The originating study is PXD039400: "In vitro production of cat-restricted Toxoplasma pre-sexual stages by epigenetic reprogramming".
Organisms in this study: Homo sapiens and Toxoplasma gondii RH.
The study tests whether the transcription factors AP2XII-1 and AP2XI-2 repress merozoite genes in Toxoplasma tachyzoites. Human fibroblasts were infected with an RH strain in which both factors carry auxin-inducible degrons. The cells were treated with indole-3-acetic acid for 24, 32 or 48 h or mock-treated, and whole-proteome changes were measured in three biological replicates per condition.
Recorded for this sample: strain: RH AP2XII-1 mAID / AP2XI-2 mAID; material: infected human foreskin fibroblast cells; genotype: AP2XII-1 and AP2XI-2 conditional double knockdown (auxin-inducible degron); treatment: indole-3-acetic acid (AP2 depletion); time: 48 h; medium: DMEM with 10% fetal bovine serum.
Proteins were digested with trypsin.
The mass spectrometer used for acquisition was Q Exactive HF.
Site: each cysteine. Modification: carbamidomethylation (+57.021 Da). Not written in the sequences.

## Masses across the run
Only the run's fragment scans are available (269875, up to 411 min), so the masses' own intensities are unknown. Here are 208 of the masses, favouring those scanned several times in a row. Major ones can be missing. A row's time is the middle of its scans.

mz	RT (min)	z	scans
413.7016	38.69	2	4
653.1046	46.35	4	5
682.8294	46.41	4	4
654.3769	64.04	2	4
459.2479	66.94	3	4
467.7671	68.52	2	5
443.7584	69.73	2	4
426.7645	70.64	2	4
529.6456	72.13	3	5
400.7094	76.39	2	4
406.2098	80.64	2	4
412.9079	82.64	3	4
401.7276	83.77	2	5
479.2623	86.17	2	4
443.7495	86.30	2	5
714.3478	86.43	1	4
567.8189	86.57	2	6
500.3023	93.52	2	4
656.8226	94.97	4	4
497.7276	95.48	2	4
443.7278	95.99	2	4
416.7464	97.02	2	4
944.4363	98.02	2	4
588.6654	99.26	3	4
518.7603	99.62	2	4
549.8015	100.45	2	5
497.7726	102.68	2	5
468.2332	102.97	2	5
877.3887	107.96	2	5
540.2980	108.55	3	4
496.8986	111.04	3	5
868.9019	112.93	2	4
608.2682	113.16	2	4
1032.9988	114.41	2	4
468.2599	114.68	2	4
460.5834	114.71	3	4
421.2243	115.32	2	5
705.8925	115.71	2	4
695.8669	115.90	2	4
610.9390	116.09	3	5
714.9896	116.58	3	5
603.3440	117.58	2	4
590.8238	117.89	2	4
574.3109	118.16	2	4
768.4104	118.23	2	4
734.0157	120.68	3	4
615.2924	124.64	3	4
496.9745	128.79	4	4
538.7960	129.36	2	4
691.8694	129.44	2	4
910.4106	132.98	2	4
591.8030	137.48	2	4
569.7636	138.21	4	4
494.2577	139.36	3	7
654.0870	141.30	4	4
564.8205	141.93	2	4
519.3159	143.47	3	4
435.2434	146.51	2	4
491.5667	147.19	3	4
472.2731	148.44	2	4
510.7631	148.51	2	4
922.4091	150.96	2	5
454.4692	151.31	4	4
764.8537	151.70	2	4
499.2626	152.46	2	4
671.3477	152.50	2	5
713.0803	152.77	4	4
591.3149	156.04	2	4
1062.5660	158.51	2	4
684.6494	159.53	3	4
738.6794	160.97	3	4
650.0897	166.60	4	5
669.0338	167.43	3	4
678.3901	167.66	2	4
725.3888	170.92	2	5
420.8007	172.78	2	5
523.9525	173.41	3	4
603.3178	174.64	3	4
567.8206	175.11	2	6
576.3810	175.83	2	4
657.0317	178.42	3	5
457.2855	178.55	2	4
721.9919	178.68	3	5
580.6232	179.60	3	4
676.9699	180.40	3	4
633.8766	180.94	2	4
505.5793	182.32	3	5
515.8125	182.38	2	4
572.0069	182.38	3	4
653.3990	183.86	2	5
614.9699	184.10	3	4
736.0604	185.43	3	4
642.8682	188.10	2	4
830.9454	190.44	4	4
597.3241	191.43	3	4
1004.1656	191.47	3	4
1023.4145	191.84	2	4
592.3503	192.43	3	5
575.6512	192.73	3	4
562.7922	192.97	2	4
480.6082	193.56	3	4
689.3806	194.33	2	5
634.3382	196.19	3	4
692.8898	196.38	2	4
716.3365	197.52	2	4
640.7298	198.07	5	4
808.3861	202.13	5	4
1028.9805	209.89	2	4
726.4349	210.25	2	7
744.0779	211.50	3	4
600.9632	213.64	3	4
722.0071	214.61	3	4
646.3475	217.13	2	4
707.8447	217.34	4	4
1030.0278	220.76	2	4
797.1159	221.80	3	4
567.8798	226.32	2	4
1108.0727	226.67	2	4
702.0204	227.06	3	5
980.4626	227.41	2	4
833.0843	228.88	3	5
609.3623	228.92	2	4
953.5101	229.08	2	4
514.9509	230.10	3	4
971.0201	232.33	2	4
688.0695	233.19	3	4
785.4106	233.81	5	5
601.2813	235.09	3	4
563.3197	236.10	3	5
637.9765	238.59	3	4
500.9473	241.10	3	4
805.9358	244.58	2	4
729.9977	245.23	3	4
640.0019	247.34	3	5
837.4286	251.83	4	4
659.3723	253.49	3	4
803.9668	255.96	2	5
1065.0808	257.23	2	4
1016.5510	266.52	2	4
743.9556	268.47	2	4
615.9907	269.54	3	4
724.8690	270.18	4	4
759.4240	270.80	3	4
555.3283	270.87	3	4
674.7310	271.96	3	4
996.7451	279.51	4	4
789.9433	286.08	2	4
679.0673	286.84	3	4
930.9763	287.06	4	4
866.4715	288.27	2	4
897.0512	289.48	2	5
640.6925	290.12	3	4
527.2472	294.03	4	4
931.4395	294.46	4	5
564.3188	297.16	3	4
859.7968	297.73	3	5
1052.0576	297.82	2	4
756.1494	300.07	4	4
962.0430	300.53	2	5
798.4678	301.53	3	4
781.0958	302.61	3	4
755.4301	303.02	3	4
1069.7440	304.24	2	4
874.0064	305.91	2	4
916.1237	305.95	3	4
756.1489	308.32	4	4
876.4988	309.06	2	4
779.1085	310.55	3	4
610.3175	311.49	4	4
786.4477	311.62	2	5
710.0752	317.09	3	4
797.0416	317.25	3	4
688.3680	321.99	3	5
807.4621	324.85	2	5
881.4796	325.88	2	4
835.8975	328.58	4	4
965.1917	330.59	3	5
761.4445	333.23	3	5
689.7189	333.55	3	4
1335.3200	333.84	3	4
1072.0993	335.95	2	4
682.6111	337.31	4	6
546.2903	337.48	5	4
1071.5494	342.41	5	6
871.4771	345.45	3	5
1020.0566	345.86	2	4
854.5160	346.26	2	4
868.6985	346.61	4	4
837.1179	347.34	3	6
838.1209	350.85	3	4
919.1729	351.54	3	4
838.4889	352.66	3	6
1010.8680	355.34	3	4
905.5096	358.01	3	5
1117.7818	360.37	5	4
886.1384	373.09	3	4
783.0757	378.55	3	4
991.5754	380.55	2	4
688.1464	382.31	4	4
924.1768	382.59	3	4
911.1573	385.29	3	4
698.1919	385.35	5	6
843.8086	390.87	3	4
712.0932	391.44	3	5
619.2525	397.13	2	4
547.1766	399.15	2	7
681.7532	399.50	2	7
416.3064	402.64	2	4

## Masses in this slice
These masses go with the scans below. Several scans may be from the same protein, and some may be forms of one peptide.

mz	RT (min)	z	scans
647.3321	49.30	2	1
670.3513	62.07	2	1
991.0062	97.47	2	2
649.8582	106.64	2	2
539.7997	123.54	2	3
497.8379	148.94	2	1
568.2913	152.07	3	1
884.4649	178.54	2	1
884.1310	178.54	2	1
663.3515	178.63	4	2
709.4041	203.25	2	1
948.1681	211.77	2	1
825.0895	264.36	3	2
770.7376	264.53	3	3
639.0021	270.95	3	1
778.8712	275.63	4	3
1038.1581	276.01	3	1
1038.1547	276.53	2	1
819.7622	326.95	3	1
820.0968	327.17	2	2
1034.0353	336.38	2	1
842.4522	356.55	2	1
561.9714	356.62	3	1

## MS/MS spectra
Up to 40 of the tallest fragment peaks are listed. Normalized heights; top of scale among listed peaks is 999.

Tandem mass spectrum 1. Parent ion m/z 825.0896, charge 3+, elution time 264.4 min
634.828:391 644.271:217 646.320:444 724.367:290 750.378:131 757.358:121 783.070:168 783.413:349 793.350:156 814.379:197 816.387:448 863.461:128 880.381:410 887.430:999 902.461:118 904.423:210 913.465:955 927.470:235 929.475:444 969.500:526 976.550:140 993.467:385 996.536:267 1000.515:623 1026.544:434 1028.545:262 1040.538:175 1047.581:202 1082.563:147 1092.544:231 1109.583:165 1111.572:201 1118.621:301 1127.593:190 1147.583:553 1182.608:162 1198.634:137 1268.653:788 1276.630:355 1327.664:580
Leading candidate: LPSRDEVTAIADLVLSM(+15.99)PTSGER
Confidence: 90%
Identified fragments:
* 634.828 = b12++
* 646.320 = y6+
* 793.350 = y7+
* 816.387 = y8-CH4SO+
* 880.381 = y8+
* 929.475 = y9-CH4SO+
* 969.500 = b9+
* 993.467 = y9+
* 1092.544 = y10+
* 1268.653 = b12+
Likely co-fragmented peptide: KIEIGDGAELTAEFLYDEVHPK, charge 3, m/z 825.42; its peaks: y6+ 724.367, y7+ 887.430, b9+ 913.465, y8+ 1000.515, b10+ 1026.544, b11+ 1127.593, y9+ 1147.583, b12+ 1198.634

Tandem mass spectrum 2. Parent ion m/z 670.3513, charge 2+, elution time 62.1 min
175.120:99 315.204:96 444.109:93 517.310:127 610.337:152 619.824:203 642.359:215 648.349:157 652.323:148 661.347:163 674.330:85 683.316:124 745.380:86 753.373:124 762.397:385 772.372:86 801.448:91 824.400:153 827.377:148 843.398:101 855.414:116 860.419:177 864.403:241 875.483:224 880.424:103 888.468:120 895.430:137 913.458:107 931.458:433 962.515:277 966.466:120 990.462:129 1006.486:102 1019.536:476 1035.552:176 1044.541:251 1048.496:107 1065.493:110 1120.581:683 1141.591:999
Leading candidate: TPPLAQDEEALR
Confidence: 99%
Identified fragments:
* 175.120 = y1+
* 619.824 = y11++
* 661.347 = precursor-H2O++
* 843.398 = y7-NH3+
* 860.419 = y7+
* 913.458 = y8-H2O+
* 931.458 = y8+
* 1044.541 = y9+
* 1141.591 = y10+

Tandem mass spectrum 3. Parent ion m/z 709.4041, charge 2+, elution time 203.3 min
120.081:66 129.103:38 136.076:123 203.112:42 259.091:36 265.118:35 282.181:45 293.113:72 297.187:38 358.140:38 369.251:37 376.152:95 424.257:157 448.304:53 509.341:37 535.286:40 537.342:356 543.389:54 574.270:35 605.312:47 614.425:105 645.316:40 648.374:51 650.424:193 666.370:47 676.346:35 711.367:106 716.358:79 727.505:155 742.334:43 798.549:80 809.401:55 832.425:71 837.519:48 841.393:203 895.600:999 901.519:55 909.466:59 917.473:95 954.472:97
Leading candidate: ETYEPALAALIVK
Confidence: 90%
Identified fragments:
* 129.103 = y1-H2O+
* 136.076 = Y immonium
* 265.118 = int TY
* 282.181 = int PAL
* 293.113 = int YE
* 369.251 = int LAAL
* 376.152 = b3-H2O+
* 424.257 = int PALAA
* 448.304 = y9++
* 537.342 = int PALAAL
* 543.389 = y5+
* 614.425 = y6+
* 727.505 = y7+
* 798.549 = y8+
* 895.600 = y9+

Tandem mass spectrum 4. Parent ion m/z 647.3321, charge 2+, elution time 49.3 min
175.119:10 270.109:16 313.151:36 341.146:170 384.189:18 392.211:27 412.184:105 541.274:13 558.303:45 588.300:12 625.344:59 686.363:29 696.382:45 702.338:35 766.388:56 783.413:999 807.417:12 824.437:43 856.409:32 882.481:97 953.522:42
Leading candidate: (-17.03)-QSAAAVPQGPQTR
Confidence: 99%
Identified fragments:
* 175.119 = y1+
* 270.109 = b3+
* 313.151 = a4+
* 341.146 = b4+
* 384.189 = a5+
* 392.211 = y7++
* 412.184 = b5+
* 541.274 = y5-NH3+
* 558.303 = y5+
* 686.363 = y6+
* 766.388 = y7-NH3+
* 783.413 = y7+
* 882.481 = y8+
* 953.522 = y9+

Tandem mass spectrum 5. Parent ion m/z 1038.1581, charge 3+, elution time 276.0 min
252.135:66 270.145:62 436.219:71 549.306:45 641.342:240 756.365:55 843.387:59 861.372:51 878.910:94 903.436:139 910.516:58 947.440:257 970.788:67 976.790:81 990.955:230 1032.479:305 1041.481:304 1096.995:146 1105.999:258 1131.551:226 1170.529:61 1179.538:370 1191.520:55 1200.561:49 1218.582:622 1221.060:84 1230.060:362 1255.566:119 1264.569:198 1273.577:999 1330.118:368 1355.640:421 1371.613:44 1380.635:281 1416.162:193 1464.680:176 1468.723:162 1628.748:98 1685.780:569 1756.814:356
Leading candidate: (+42.01)-AAPATLSTFETSHAGCLHSVEFDFFATR
Confidence: 99%
Identified fragments:
* 252.135 = int PAT-H2O
* 270.145 = int PAT
* 436.219 = b5-H2O+
* 549.306 = b6-H2O+
* 641.342 = y5+
* 756.365 = y6+
* 843.387 = y14++
* 878.910 = y15++
* 903.436 = y7+
* 947.440 = y16++
* 976.790 = y26+++
* 990.955 = y17++
* 1032.479 = y8+
* 1041.481 = y18++
* 1096.995 = y19-H2O++
* 1105.999 = y19++
* 1131.551 = y9+
* 1170.529 = y20-H2O++
* 1179.538 = y20++
* 1200.561 = y10-H2O+
* 1218.582 = y10+
* 1221.060 = y21-H2O++
* 1230.060 = y21++
* 1264.569 = y22-H2O++
* 1273.577 = y22++
* 1330.118 = y23++
* 1355.640 = y11+
* 1380.635 = y24++
* 1416.162 = y25++
* 1464.680 = y26++
* 1468.723 = y12+
* 1628.748 = y13+
* 1685.780 = y14+
* 1756.814 = y15+

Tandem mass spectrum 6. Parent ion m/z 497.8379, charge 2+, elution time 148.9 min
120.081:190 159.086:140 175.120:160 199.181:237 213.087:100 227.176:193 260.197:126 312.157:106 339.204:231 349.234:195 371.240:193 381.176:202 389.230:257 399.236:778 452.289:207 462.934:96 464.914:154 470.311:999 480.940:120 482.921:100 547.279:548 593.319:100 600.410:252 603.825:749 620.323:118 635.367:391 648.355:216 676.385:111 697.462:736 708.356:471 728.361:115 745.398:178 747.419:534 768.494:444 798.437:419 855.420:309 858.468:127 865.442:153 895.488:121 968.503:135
Leading candidate: LLAPGLALVK
Confidence: 90%
Identified fragments:
* 199.181 = a2+
* 227.176 = b2+
* 339.204 = int LAPG
* 349.234 = y7++
* 452.289 = b5+
* 600.410 = y6+
* 697.462 = y7+
* 768.494 = y8+

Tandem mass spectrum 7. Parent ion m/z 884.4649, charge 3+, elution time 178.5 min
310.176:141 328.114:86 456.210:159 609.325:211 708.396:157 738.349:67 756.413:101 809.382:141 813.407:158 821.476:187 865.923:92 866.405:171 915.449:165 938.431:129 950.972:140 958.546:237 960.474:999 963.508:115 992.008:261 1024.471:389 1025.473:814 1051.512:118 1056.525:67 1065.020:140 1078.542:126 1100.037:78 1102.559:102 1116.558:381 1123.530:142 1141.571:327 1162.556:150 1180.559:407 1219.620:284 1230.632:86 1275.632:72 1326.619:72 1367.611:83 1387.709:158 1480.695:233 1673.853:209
Leading candidate: VLPDDKPNAEAINSDLHLVAIDYK as its M+1 isotope
Confidence: 90%
Identified fragments:
* 310.176 = y2+
* 328.114 = int PDD
* 456.210 = int PDDK
* 609.325 = y5+
* 708.396 = y6+
* 813.407 = y22+++
* 821.476 = y7+
* 915.449 = b17++
* 958.546 = y8+
* 992.008 = y18++
* 1162.556 = y21-NH3++
* 1219.620 = y22++
* 1387.709 = y12+

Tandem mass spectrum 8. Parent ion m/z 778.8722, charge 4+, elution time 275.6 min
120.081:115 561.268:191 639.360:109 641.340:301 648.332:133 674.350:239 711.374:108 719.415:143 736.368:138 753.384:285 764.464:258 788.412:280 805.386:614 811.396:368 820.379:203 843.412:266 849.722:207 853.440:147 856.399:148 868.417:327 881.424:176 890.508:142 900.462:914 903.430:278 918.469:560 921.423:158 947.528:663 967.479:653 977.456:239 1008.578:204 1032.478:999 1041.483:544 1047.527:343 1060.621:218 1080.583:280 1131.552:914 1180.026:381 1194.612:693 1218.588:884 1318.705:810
The same neutral mass as scan 5, at another charge and at about the same time. Recurring here: scan 5's y5+, y7+, y8+, y9+, y10+ and y18++.
Leading candidate: (+42.01)-AAPATLSTFETSHAGCLHSVEFDFFATR
Confidence: 90%
Identified fragments:
* 120.081 = F immonium
* 641.340 = y5+
* 820.379 = y21+++
* 903.430 = y7+
* 1032.478 = y8+
* 1041.483 = y18++
* 1131.552 = y9+
* 1218.588 = y10+

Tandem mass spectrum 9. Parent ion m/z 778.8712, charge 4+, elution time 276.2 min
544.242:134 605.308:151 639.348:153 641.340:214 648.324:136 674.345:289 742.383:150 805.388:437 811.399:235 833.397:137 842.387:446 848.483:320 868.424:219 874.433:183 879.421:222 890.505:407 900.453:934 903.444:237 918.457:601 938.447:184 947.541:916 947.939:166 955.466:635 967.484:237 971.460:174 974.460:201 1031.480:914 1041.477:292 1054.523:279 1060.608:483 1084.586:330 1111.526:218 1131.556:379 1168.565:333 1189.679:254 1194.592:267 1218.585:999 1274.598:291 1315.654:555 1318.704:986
Same neutral mass as scan 5, at another charge and at about the same time. Recurring here: that scan's y5+, y7+, y9+, y10+ and y18++.
Leading candidate: (+42.01)-AAPATLSTFETSHAGCLHSVEFDFFATR
Confidence: 60%
Identified fragments:
* 641.340 = y5+
* 879.421 = b17++
* 903.444 = y7+
* 938.447 = y16-H2O++
* 947.939 = b18++
* 1041.477 = y18++
* 1131.556 = y9+
* 1218.585 = y10+

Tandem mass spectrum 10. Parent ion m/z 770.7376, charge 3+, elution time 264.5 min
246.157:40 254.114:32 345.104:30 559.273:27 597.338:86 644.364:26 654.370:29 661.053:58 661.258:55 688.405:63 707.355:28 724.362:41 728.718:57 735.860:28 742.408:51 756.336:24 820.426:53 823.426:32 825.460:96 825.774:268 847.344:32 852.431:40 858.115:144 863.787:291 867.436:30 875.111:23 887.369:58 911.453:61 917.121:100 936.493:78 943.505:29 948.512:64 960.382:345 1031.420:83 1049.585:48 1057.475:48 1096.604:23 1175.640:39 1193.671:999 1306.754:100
Leading candidate: SSPSSPSSSSLLPSALHTLLDAR
Confidence: 90%
Identified fragments:
* 246.157 = y2+
* 254.114 = b3-H2O+
* 559.273 = int PSSSSL
* 597.338 = y11++
* 688.405 = y6+
* 825.460 = y7+
* 1096.604 = y10+
* 1193.671 = y11+
* 1306.754 = y12+

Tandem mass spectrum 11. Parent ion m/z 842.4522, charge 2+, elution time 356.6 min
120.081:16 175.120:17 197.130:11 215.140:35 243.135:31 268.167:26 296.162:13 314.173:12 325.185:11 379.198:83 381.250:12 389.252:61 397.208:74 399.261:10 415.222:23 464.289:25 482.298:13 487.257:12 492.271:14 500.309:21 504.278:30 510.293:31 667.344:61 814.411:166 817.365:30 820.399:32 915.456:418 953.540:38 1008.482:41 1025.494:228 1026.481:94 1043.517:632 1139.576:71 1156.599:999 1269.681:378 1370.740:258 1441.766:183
Leading candidate: ELATLLQTFYDTLR
Confidence: 99%
Identified fragments:
* 120.081 = F immonium
* 175.120 = y1+
* 215.140 = a2+
* 243.135 = b2+
* 296.162 = b3-H2O+
* 314.173 = b3+
* 389.252 = y3+
* 397.208 = b4-H2O+
* 399.261 = int LATL
* 415.222 = b4+
* 487.257 = y4-NH3+
* 504.278 = y4+
* 510.293 = b5-H2O+
* 667.344 = y5+
* 814.411 = y6+
* 915.456 = y7+
* 1025.494 = y8-H2O+
* 1026.481 = y8-NH3+
* 1043.517 = y8+
* 1139.576 = y9-NH3+
* 1156.599 = y9+
* 1269.681 = y10+
* 1370.740 = y11+
* 1441.766 = y12+

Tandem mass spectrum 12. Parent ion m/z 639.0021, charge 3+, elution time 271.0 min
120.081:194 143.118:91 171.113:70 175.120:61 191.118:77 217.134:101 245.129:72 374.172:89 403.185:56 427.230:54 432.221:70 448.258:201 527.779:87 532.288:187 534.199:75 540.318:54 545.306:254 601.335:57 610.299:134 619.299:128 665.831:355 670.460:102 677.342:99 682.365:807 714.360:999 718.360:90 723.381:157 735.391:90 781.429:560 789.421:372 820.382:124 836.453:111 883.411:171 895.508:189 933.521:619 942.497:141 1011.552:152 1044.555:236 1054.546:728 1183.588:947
Leading candidate: AVIGFPFECLVHIQER
Confidence: 99%
Identified fragments:
* 120.081 = F immonium
* 143.118 = a2+
* 171.113 = b2+
* 175.120 = y1+
* 217.134 = int FP-CO
* 245.129 = int FP
* 374.172 = int PFE
* 432.221 = y3+
* 527.779 = y8++
* 534.199 = int PFEC
* 545.306 = y4+
* 665.831 = y10++
* 682.365 = y5+
* 714.360 = y11++
* 781.429 = y6+
* 1054.546 = y8+
* 1183.588 = y9+

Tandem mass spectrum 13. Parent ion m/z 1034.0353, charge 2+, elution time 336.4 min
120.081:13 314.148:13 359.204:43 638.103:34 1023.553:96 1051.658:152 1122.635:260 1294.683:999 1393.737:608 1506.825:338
Leading candidate: EASSWLVGDVALFSFVPSR
Confidence: 90%
Identified fragments:
* 120.081 = F immonium
* 359.204 = y3+
* 1023.553 = y9+
* 1122.635 = y10+
* 1294.683 = y12+
* 1393.737 = y13+
* 1506.825 = y14+

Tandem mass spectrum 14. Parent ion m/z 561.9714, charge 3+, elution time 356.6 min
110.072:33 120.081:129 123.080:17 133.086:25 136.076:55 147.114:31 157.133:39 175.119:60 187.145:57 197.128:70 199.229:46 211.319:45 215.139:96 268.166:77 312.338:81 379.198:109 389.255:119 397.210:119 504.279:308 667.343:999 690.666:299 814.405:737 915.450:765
Same neutral mass as scan 11, at another charge and at about the same time. Shared peaks include that scan's y1+, y3+, y4+, y5+, y6+ and y7+.
Leading candidate: ELATLLQTFYDTLR
Confidence: 90%
Identified fragments:
* 120.081 = F immonium
* 136.076 = Y immonium
* 175.119 = y1+
* 215.139 = a2+
* 389.255 = y3+
* 397.210 = b4-H2O+
* 504.279 = y4+
* 667.343 = y5+
* 814.405 = y6+
* 915.450 = y7+

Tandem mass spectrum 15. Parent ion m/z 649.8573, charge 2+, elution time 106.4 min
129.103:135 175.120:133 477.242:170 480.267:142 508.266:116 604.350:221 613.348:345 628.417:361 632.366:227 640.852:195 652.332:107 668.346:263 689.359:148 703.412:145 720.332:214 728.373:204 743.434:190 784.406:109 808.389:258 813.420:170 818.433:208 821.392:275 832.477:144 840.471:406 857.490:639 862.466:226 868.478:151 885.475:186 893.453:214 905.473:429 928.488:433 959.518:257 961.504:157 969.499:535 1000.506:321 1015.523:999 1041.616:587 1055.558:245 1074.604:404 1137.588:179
Leading candidate: QEALNDGVLALR
Confidence: 90%
Identified fragments:
* 175.120 = y1+
* 628.417 = y6+
* 640.852 = precursor-H2O++
* 840.471 = y8-NH3+
* 857.490 = y8+
* 1041.616 = y10+
Likely co-fragmented peptide: GLLSSLDHTSIR, charge 2, m/z 649.86; its peaks: y5+ 613.348, y6+ 728.373, y8+ 928.488, y9+ 1015.523

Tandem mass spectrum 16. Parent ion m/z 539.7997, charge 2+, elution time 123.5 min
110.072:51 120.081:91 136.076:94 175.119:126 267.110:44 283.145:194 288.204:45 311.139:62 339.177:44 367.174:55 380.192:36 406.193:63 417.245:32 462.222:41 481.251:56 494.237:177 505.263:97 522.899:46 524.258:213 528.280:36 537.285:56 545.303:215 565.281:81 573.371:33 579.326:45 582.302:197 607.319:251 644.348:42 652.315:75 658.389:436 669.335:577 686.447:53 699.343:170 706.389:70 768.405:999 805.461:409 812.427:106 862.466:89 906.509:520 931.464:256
Leading candidate: TATFLQELR
Confidence: 99%
Identified fragments:
* 120.081 = F immonium
* 175.119 = y1+
* 288.204 = y2+
* 417.245 = y3+
* 528.280 = y4-NH3+
* 545.303 = y4+
* 644.348 = b6-H2O+
* 658.389 = y5+
* 805.461 = y6+
* 906.509 = y7+

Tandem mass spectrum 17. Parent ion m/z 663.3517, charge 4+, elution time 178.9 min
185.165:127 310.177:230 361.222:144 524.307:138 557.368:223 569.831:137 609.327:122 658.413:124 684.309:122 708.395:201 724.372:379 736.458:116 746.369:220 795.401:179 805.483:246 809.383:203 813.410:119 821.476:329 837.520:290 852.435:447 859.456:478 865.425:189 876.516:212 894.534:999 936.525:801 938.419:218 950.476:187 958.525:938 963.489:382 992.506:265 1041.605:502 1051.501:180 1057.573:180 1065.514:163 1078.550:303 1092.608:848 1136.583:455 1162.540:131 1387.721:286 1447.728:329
Leading candidate: VLPDDKPNAEAINSDLHLVAIDYK
Confidence: 90%
Identified fragments:
* 185.165 = a2+
* 310.177 = y2+
* 609.327 = y5+
* 708.395 = y6+
* 813.410 = y22+++
* 821.476 = y7+
* 958.525 = y8+
* 963.489 = b18-NH3++
* 1387.721 = y12+
* 1447.728 = b14-NH3+

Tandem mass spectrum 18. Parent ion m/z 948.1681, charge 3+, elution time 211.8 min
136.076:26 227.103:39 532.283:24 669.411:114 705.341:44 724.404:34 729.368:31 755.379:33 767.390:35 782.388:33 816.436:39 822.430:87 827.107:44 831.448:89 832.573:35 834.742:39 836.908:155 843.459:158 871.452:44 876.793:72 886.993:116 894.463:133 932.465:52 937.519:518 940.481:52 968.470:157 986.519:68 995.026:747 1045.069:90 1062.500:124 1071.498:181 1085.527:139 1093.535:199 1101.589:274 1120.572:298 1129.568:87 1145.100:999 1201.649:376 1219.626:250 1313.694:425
Leading candidate: TLPELSNVDTGASGYLLSERPVSLAPR
Confidence: 90%
Identified fragments:
* 136.076 = Y immonium
* 227.103 = int PE
* 669.411 = y12++
* 886.993 = y17++
* 937.519 = y18++
* 986.519 = y19-NH3++
* 995.026 = y19++
* 1101.589 = y21++
* 1145.100 = y22++
* 1201.649 = y23++

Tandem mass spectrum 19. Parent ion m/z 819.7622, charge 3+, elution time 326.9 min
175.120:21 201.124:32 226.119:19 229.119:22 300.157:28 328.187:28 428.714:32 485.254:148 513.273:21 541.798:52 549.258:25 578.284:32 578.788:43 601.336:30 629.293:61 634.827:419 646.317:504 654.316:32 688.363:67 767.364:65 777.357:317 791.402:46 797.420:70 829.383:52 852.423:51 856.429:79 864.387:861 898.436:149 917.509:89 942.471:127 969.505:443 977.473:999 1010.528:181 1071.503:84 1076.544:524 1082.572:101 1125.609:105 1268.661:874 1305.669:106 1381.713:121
Compared with scan 1, the neutral mass is about 15.98 Da lighter. The peaks in common include that scan's b9+, b12+, b12++ and y6+. Shifted by that mass: that scan's y7+ to 777.357, y8+ to 864.387, y9+ to 977.473, y10+ to 1076.544.
Leading candidate: LPSRDEVTAIADLVLSMPTSGER
Confidence: 99%
Identified fragments:
* 175.120 = y1+
* 201.124 = int VT
* 229.119 = int EV
* 300.157 = int IAD
* 328.187 = int DLV
* 485.254 = b9++
* 541.798 = b10++
* 549.258 = y5+
* 629.293 = y6-NH3+
* 634.827 = b12++
* 646.317 = y6+
* 777.357 = y7+
* 797.420 = b7+
* 864.387 = y8+
* 969.505 = b9+
* 977.473 = y9+
* 1076.544 = y10+
* 1082.572 = b10+
* 1268.661 = b12+
* 1381.713 = b13+

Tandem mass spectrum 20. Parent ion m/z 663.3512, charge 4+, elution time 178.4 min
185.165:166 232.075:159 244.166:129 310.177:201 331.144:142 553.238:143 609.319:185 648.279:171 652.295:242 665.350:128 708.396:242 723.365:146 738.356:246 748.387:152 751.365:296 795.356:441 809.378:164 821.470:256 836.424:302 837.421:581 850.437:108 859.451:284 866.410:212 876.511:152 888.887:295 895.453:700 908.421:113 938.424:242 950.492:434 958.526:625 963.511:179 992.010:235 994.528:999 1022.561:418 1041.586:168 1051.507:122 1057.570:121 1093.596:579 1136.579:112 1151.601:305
Same precursor as scan 17. Shared peaks include that scan's y2+, y5+, y6+, y7+ and y8+.
Leading candidate: VLPDDKPNAEAINSDLHLVAIDYK
Confidence: 90%
Identified fragments:
* 185.165 = a2+
* 310.177 = y2+
* 609.319 = y5+
* 708.396 = y6+
* 748.387 = b7-NH3+
* 821.470 = y7+
* 950.492 = b9+
* 958.526 = y8+
* 992.010 = y18++
Likely co-fragmented peptide: ACVVFEEFVPK, charge 2, m/z 662.84; its peaks: b2+ 232.075, y2+ 244.166, b3+ 331.144, y7+ 895.453, y8+ 994.528, y9+ 1093.596

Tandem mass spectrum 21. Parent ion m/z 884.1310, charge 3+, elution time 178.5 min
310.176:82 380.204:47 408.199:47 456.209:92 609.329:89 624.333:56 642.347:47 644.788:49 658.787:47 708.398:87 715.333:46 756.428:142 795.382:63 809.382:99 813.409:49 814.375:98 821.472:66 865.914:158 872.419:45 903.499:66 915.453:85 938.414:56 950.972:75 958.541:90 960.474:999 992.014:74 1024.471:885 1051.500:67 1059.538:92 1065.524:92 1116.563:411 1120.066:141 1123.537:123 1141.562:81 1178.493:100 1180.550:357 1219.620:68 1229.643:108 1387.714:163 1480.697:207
The same neutral mass as scan 20, at another charge and at about the same time. Shared peaks include scan 20's y2+, y5+, y6+, y7+, y8+ and y18++.
Leading candidate: VLPDDKPNAEAINSDLHLVAIDYK
Confidence: 90%
Identified fragments:
* 310.176 = y2+
* 609.329 = y5+
* 708.398 = y6+
* 813.409 = y22+++
* 821.472 = y7+
* 915.453 = b17++
* 958.541 = y8+
* 992.014 = y18++
* 1219.620 = y22++
* 1387.714 = y12+

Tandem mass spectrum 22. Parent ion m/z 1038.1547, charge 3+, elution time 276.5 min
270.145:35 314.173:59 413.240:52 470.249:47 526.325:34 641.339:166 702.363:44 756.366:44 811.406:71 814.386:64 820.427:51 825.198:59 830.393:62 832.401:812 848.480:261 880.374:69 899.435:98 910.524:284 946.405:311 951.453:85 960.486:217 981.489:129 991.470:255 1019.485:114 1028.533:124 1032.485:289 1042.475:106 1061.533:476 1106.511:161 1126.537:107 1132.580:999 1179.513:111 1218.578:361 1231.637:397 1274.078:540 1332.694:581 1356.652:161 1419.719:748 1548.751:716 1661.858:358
The same precursor as scan 5. Shared peaks include that scan's y5+, y6+, y8+, y10+ and y20++.
Leading candidate: (+42.01)-AAPATLSTFETSHAGCLHSVEFDFFATR
Confidence: 90%
Identified fragments:
* 641.339 = y5+
* 756.366 = y6+
* 991.470 = b19++
* 1032.485 = y8+
* 1179.513 = y20++
* 1218.578 = y10+
* 1356.652 = b13+

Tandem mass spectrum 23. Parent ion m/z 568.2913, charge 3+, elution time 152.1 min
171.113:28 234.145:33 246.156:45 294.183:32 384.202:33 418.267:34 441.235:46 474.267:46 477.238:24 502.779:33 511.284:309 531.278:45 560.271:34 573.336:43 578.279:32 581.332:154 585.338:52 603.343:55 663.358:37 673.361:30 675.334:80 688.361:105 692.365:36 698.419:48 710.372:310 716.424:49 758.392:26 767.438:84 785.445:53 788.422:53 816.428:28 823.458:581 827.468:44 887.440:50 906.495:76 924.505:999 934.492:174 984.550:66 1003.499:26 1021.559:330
Leading candidate: VFHFINEQDVLDAR
Confidence: 90%
Identified fragments:
* 246.156 = y2+
* 384.202 = b3+
* 474.267 = y4+
* 531.278 = b4+
* 573.336 = y5+
* 578.279 = y10-NH3++
* 688.361 = y6+
* 758.392 = b6+
* 816.428 = y7+
* 887.440 = b7+

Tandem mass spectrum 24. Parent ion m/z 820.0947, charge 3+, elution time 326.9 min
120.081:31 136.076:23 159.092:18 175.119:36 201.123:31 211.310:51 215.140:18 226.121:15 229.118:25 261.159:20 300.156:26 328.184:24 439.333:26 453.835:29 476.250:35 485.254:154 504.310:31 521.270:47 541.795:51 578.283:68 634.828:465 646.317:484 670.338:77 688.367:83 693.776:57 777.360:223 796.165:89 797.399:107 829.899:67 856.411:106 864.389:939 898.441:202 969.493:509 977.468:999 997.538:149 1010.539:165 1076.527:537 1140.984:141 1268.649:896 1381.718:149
Leading candidate: LPSRDEVTAIADLVLSMPTSGER as its M+1 isotope
Confidence: 90%
Identified fragments:
* 175.119 = y1+
* 201.123 = int VT
* 229.118 = int EV
* 300.156 = int IAD
* 328.184 = int DLV
* 476.250 = b9-H2O++
* 485.254 = b9++
* 541.795 = b10++
* 634.828 = b12++
* 646.317 = y6+
* 777.360 = y7+
* 864.389 = y8+
* 969.493 = b9+
* 977.468 = y9+
* 1076.527 = y10+
* 1268.649 = b12+
* 1381.718 = b13+

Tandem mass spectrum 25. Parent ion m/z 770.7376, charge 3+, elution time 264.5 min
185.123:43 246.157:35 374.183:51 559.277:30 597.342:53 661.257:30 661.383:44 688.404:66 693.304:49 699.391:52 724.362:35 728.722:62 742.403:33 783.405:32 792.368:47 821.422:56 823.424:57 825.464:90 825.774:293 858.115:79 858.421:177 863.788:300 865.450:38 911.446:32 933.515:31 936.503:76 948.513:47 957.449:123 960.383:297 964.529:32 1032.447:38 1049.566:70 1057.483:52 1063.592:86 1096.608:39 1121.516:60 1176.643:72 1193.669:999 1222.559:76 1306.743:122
The same precursor as scan 10 and at about the same time. Recurring here: that scan's y2+, y6+, y7+, y10+, y11+, y11++ and y12+.
Leading candidate: SSPSSPSSSSLLPSALHTLLDAR
Confidence: 90%
Identified fragments:
* 246.157 = y2+
* 559.277 = int PSSSSL
* 597.342 = y11++
* 688.404 = y6+
* 825.464 = y7+
* 1096.608 = y10+
* 1176.643 = y11-NH3+
* 1193.669 = y11+
* 1306.743 = y12+

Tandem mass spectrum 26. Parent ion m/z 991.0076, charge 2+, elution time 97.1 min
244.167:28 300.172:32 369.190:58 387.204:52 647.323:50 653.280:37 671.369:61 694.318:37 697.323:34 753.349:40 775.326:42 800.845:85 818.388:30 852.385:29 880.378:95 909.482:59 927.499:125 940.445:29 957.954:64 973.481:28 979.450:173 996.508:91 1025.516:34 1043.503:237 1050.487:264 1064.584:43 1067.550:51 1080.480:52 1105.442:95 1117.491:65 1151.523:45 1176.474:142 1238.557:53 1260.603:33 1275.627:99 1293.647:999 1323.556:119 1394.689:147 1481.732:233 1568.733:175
Leading candidate: LWSLSTPEASTHAGEVAPK
Confidence: 99%
Identified fragments:
* 244.167 = y2+
* 300.172 = b2+
* 369.190 = b3-H2O+
* 387.204 = b3+
* 647.323 = y13++
* 671.369 = y7+
* 909.482 = y9+
* 996.508 = y10+
* 1067.550 = y11+
* 1275.627 = y13-H2O+
* 1293.647 = y13+
* 1394.689 = y14+
* 1481.732 = y15+

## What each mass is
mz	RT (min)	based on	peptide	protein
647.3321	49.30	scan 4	(-17.03)-QSAAAVPQGPQTR	Sec 13, putative (B9PUT7)
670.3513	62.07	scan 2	TPPLAQDEEALR	mannosyl-oligosaccharide glucosidase (A0A7J6K784)
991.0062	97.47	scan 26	LWSLSTPEASTHAGEVAPK	Sec 13, putative (B9PUT7)
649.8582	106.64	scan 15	QEALNDGVLALR	ER-trafficking TRAPP I complex 85 kDa subunit (V4ZFK6)
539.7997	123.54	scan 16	TATFLQELR	Sec 13, putative (B9PUT7)
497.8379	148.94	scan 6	LLAPGLALVK	ER-trafficking TRAPP I complex 85 kDa subunit (V4ZFK6)
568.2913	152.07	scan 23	VFHFINEQDVLDAR	mannosyl-oligosaccharide glucosidase (A0A7J6K784)
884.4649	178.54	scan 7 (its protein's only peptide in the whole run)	VLPDDKPNAEAINSDLHLVAIDYK as its M+1 isotope	Uncharacterized protein (A0A0F7V631) (rests on one peptide)
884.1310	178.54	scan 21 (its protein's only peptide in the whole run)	VLPDDKPNAEAINSDLHLVAIDYK	Uncharacterized protein (A0A0F7V631) (rests on one peptide)
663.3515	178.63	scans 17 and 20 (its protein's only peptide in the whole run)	VLPDDKPNAEAINSDLHLVAIDYK	Uncharacterized protein (A0A0F7V631) (rests on one peptide)
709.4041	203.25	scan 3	ETYEPALAALIVK	mannosyl-oligosaccharide glucosidase (A0A7J6K784)
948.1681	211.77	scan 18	TLPELSNVDTGASGYLLSERPVSLAPR	ER-trafficking TRAPP I complex 85 kDa subunit (V4ZFK6)
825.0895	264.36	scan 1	LPSRDEVTAIADLVLSM(+15.99)PTSGER	mannosyl-oligosaccharide glucosidase (A0A7J6K784)
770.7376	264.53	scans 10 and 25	SSPSSPSSSSLLPSALHTLLDAR	mannosyl-oligosaccharide glucosidase (A0A7J6K784)
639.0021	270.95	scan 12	AVIGFPFECLVHIQER	ER-trafficking TRAPP I complex 85 kDa subunit (V4ZFK6)
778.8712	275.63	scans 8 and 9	(+42.01)-AAPATLSTFETSHAGCLHSVEFDFFATR	Sec 13, putative (B9PUT7)
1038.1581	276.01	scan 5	(+42.01)-AAPATLSTFETSHAGCLHSVEFDFFATR	Sec 13, putative (B9PUT7)
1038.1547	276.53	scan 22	(+42.01)-AAPATLSTFETSHAGCLHSVEFDFFATR	Sec 13, putative (B9PUT7)
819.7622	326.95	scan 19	LPSRDEVTAIADLVLSMPTSGER	mannosyl-oligosaccharide glucosidase (A0A7J6K784)
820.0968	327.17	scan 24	LPSRDEVTAIADLVLSMPTSGER as its M+1 isotope	mannosyl-oligosaccharide glucosidase (A0A7J6K784)
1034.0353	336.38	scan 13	EASSWLVGDVALFSFVPSR	mannosyl-oligosaccharide glucosidase (A0A7J6K784)
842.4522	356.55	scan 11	ELATLLQTFYDTLR	mannosyl-oligosaccharide glucosidase (A0A7J6K784)
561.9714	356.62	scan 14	ELATLLQTFYDTLR	mannosyl-oligosaccharide glucosidase (A0A7J6K784)

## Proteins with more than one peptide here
- Scans 1, 2, 3, 10, 11, 13, 14, 19, 23, 24 and 25: 7 peptides of mannosyl-oligosaccharide glucosidase (TGRH88_029890, A0A7J6K784, Toxoplasma gondii). These scans cover residues 171-184, 413-424, 633-651, 761-783, 878-900, 998-1010 and 1313-1326 of its 1374 residues.
- Scans 4, 5, 8, 16, 22 and 26: 4 peptides of Sec 13, putative (BN1205_047720, B9PUT7, Toxoplasma gondii). These scans cover residues 2-29, 41-68 and 102-114 of its 654 residues. Scan 9 may belong here too.
- Scans 6, 12, 15 and 18: 4 peptides of ER-trafficking TRAPP I complex 85 kDa subunit (BN1205_031270, V4ZFK6, Toxoplasma gondii). These scans cover residues 1548-1559, 2465-2491, 2750-2759 and 3359-3374 of its 3377 residues.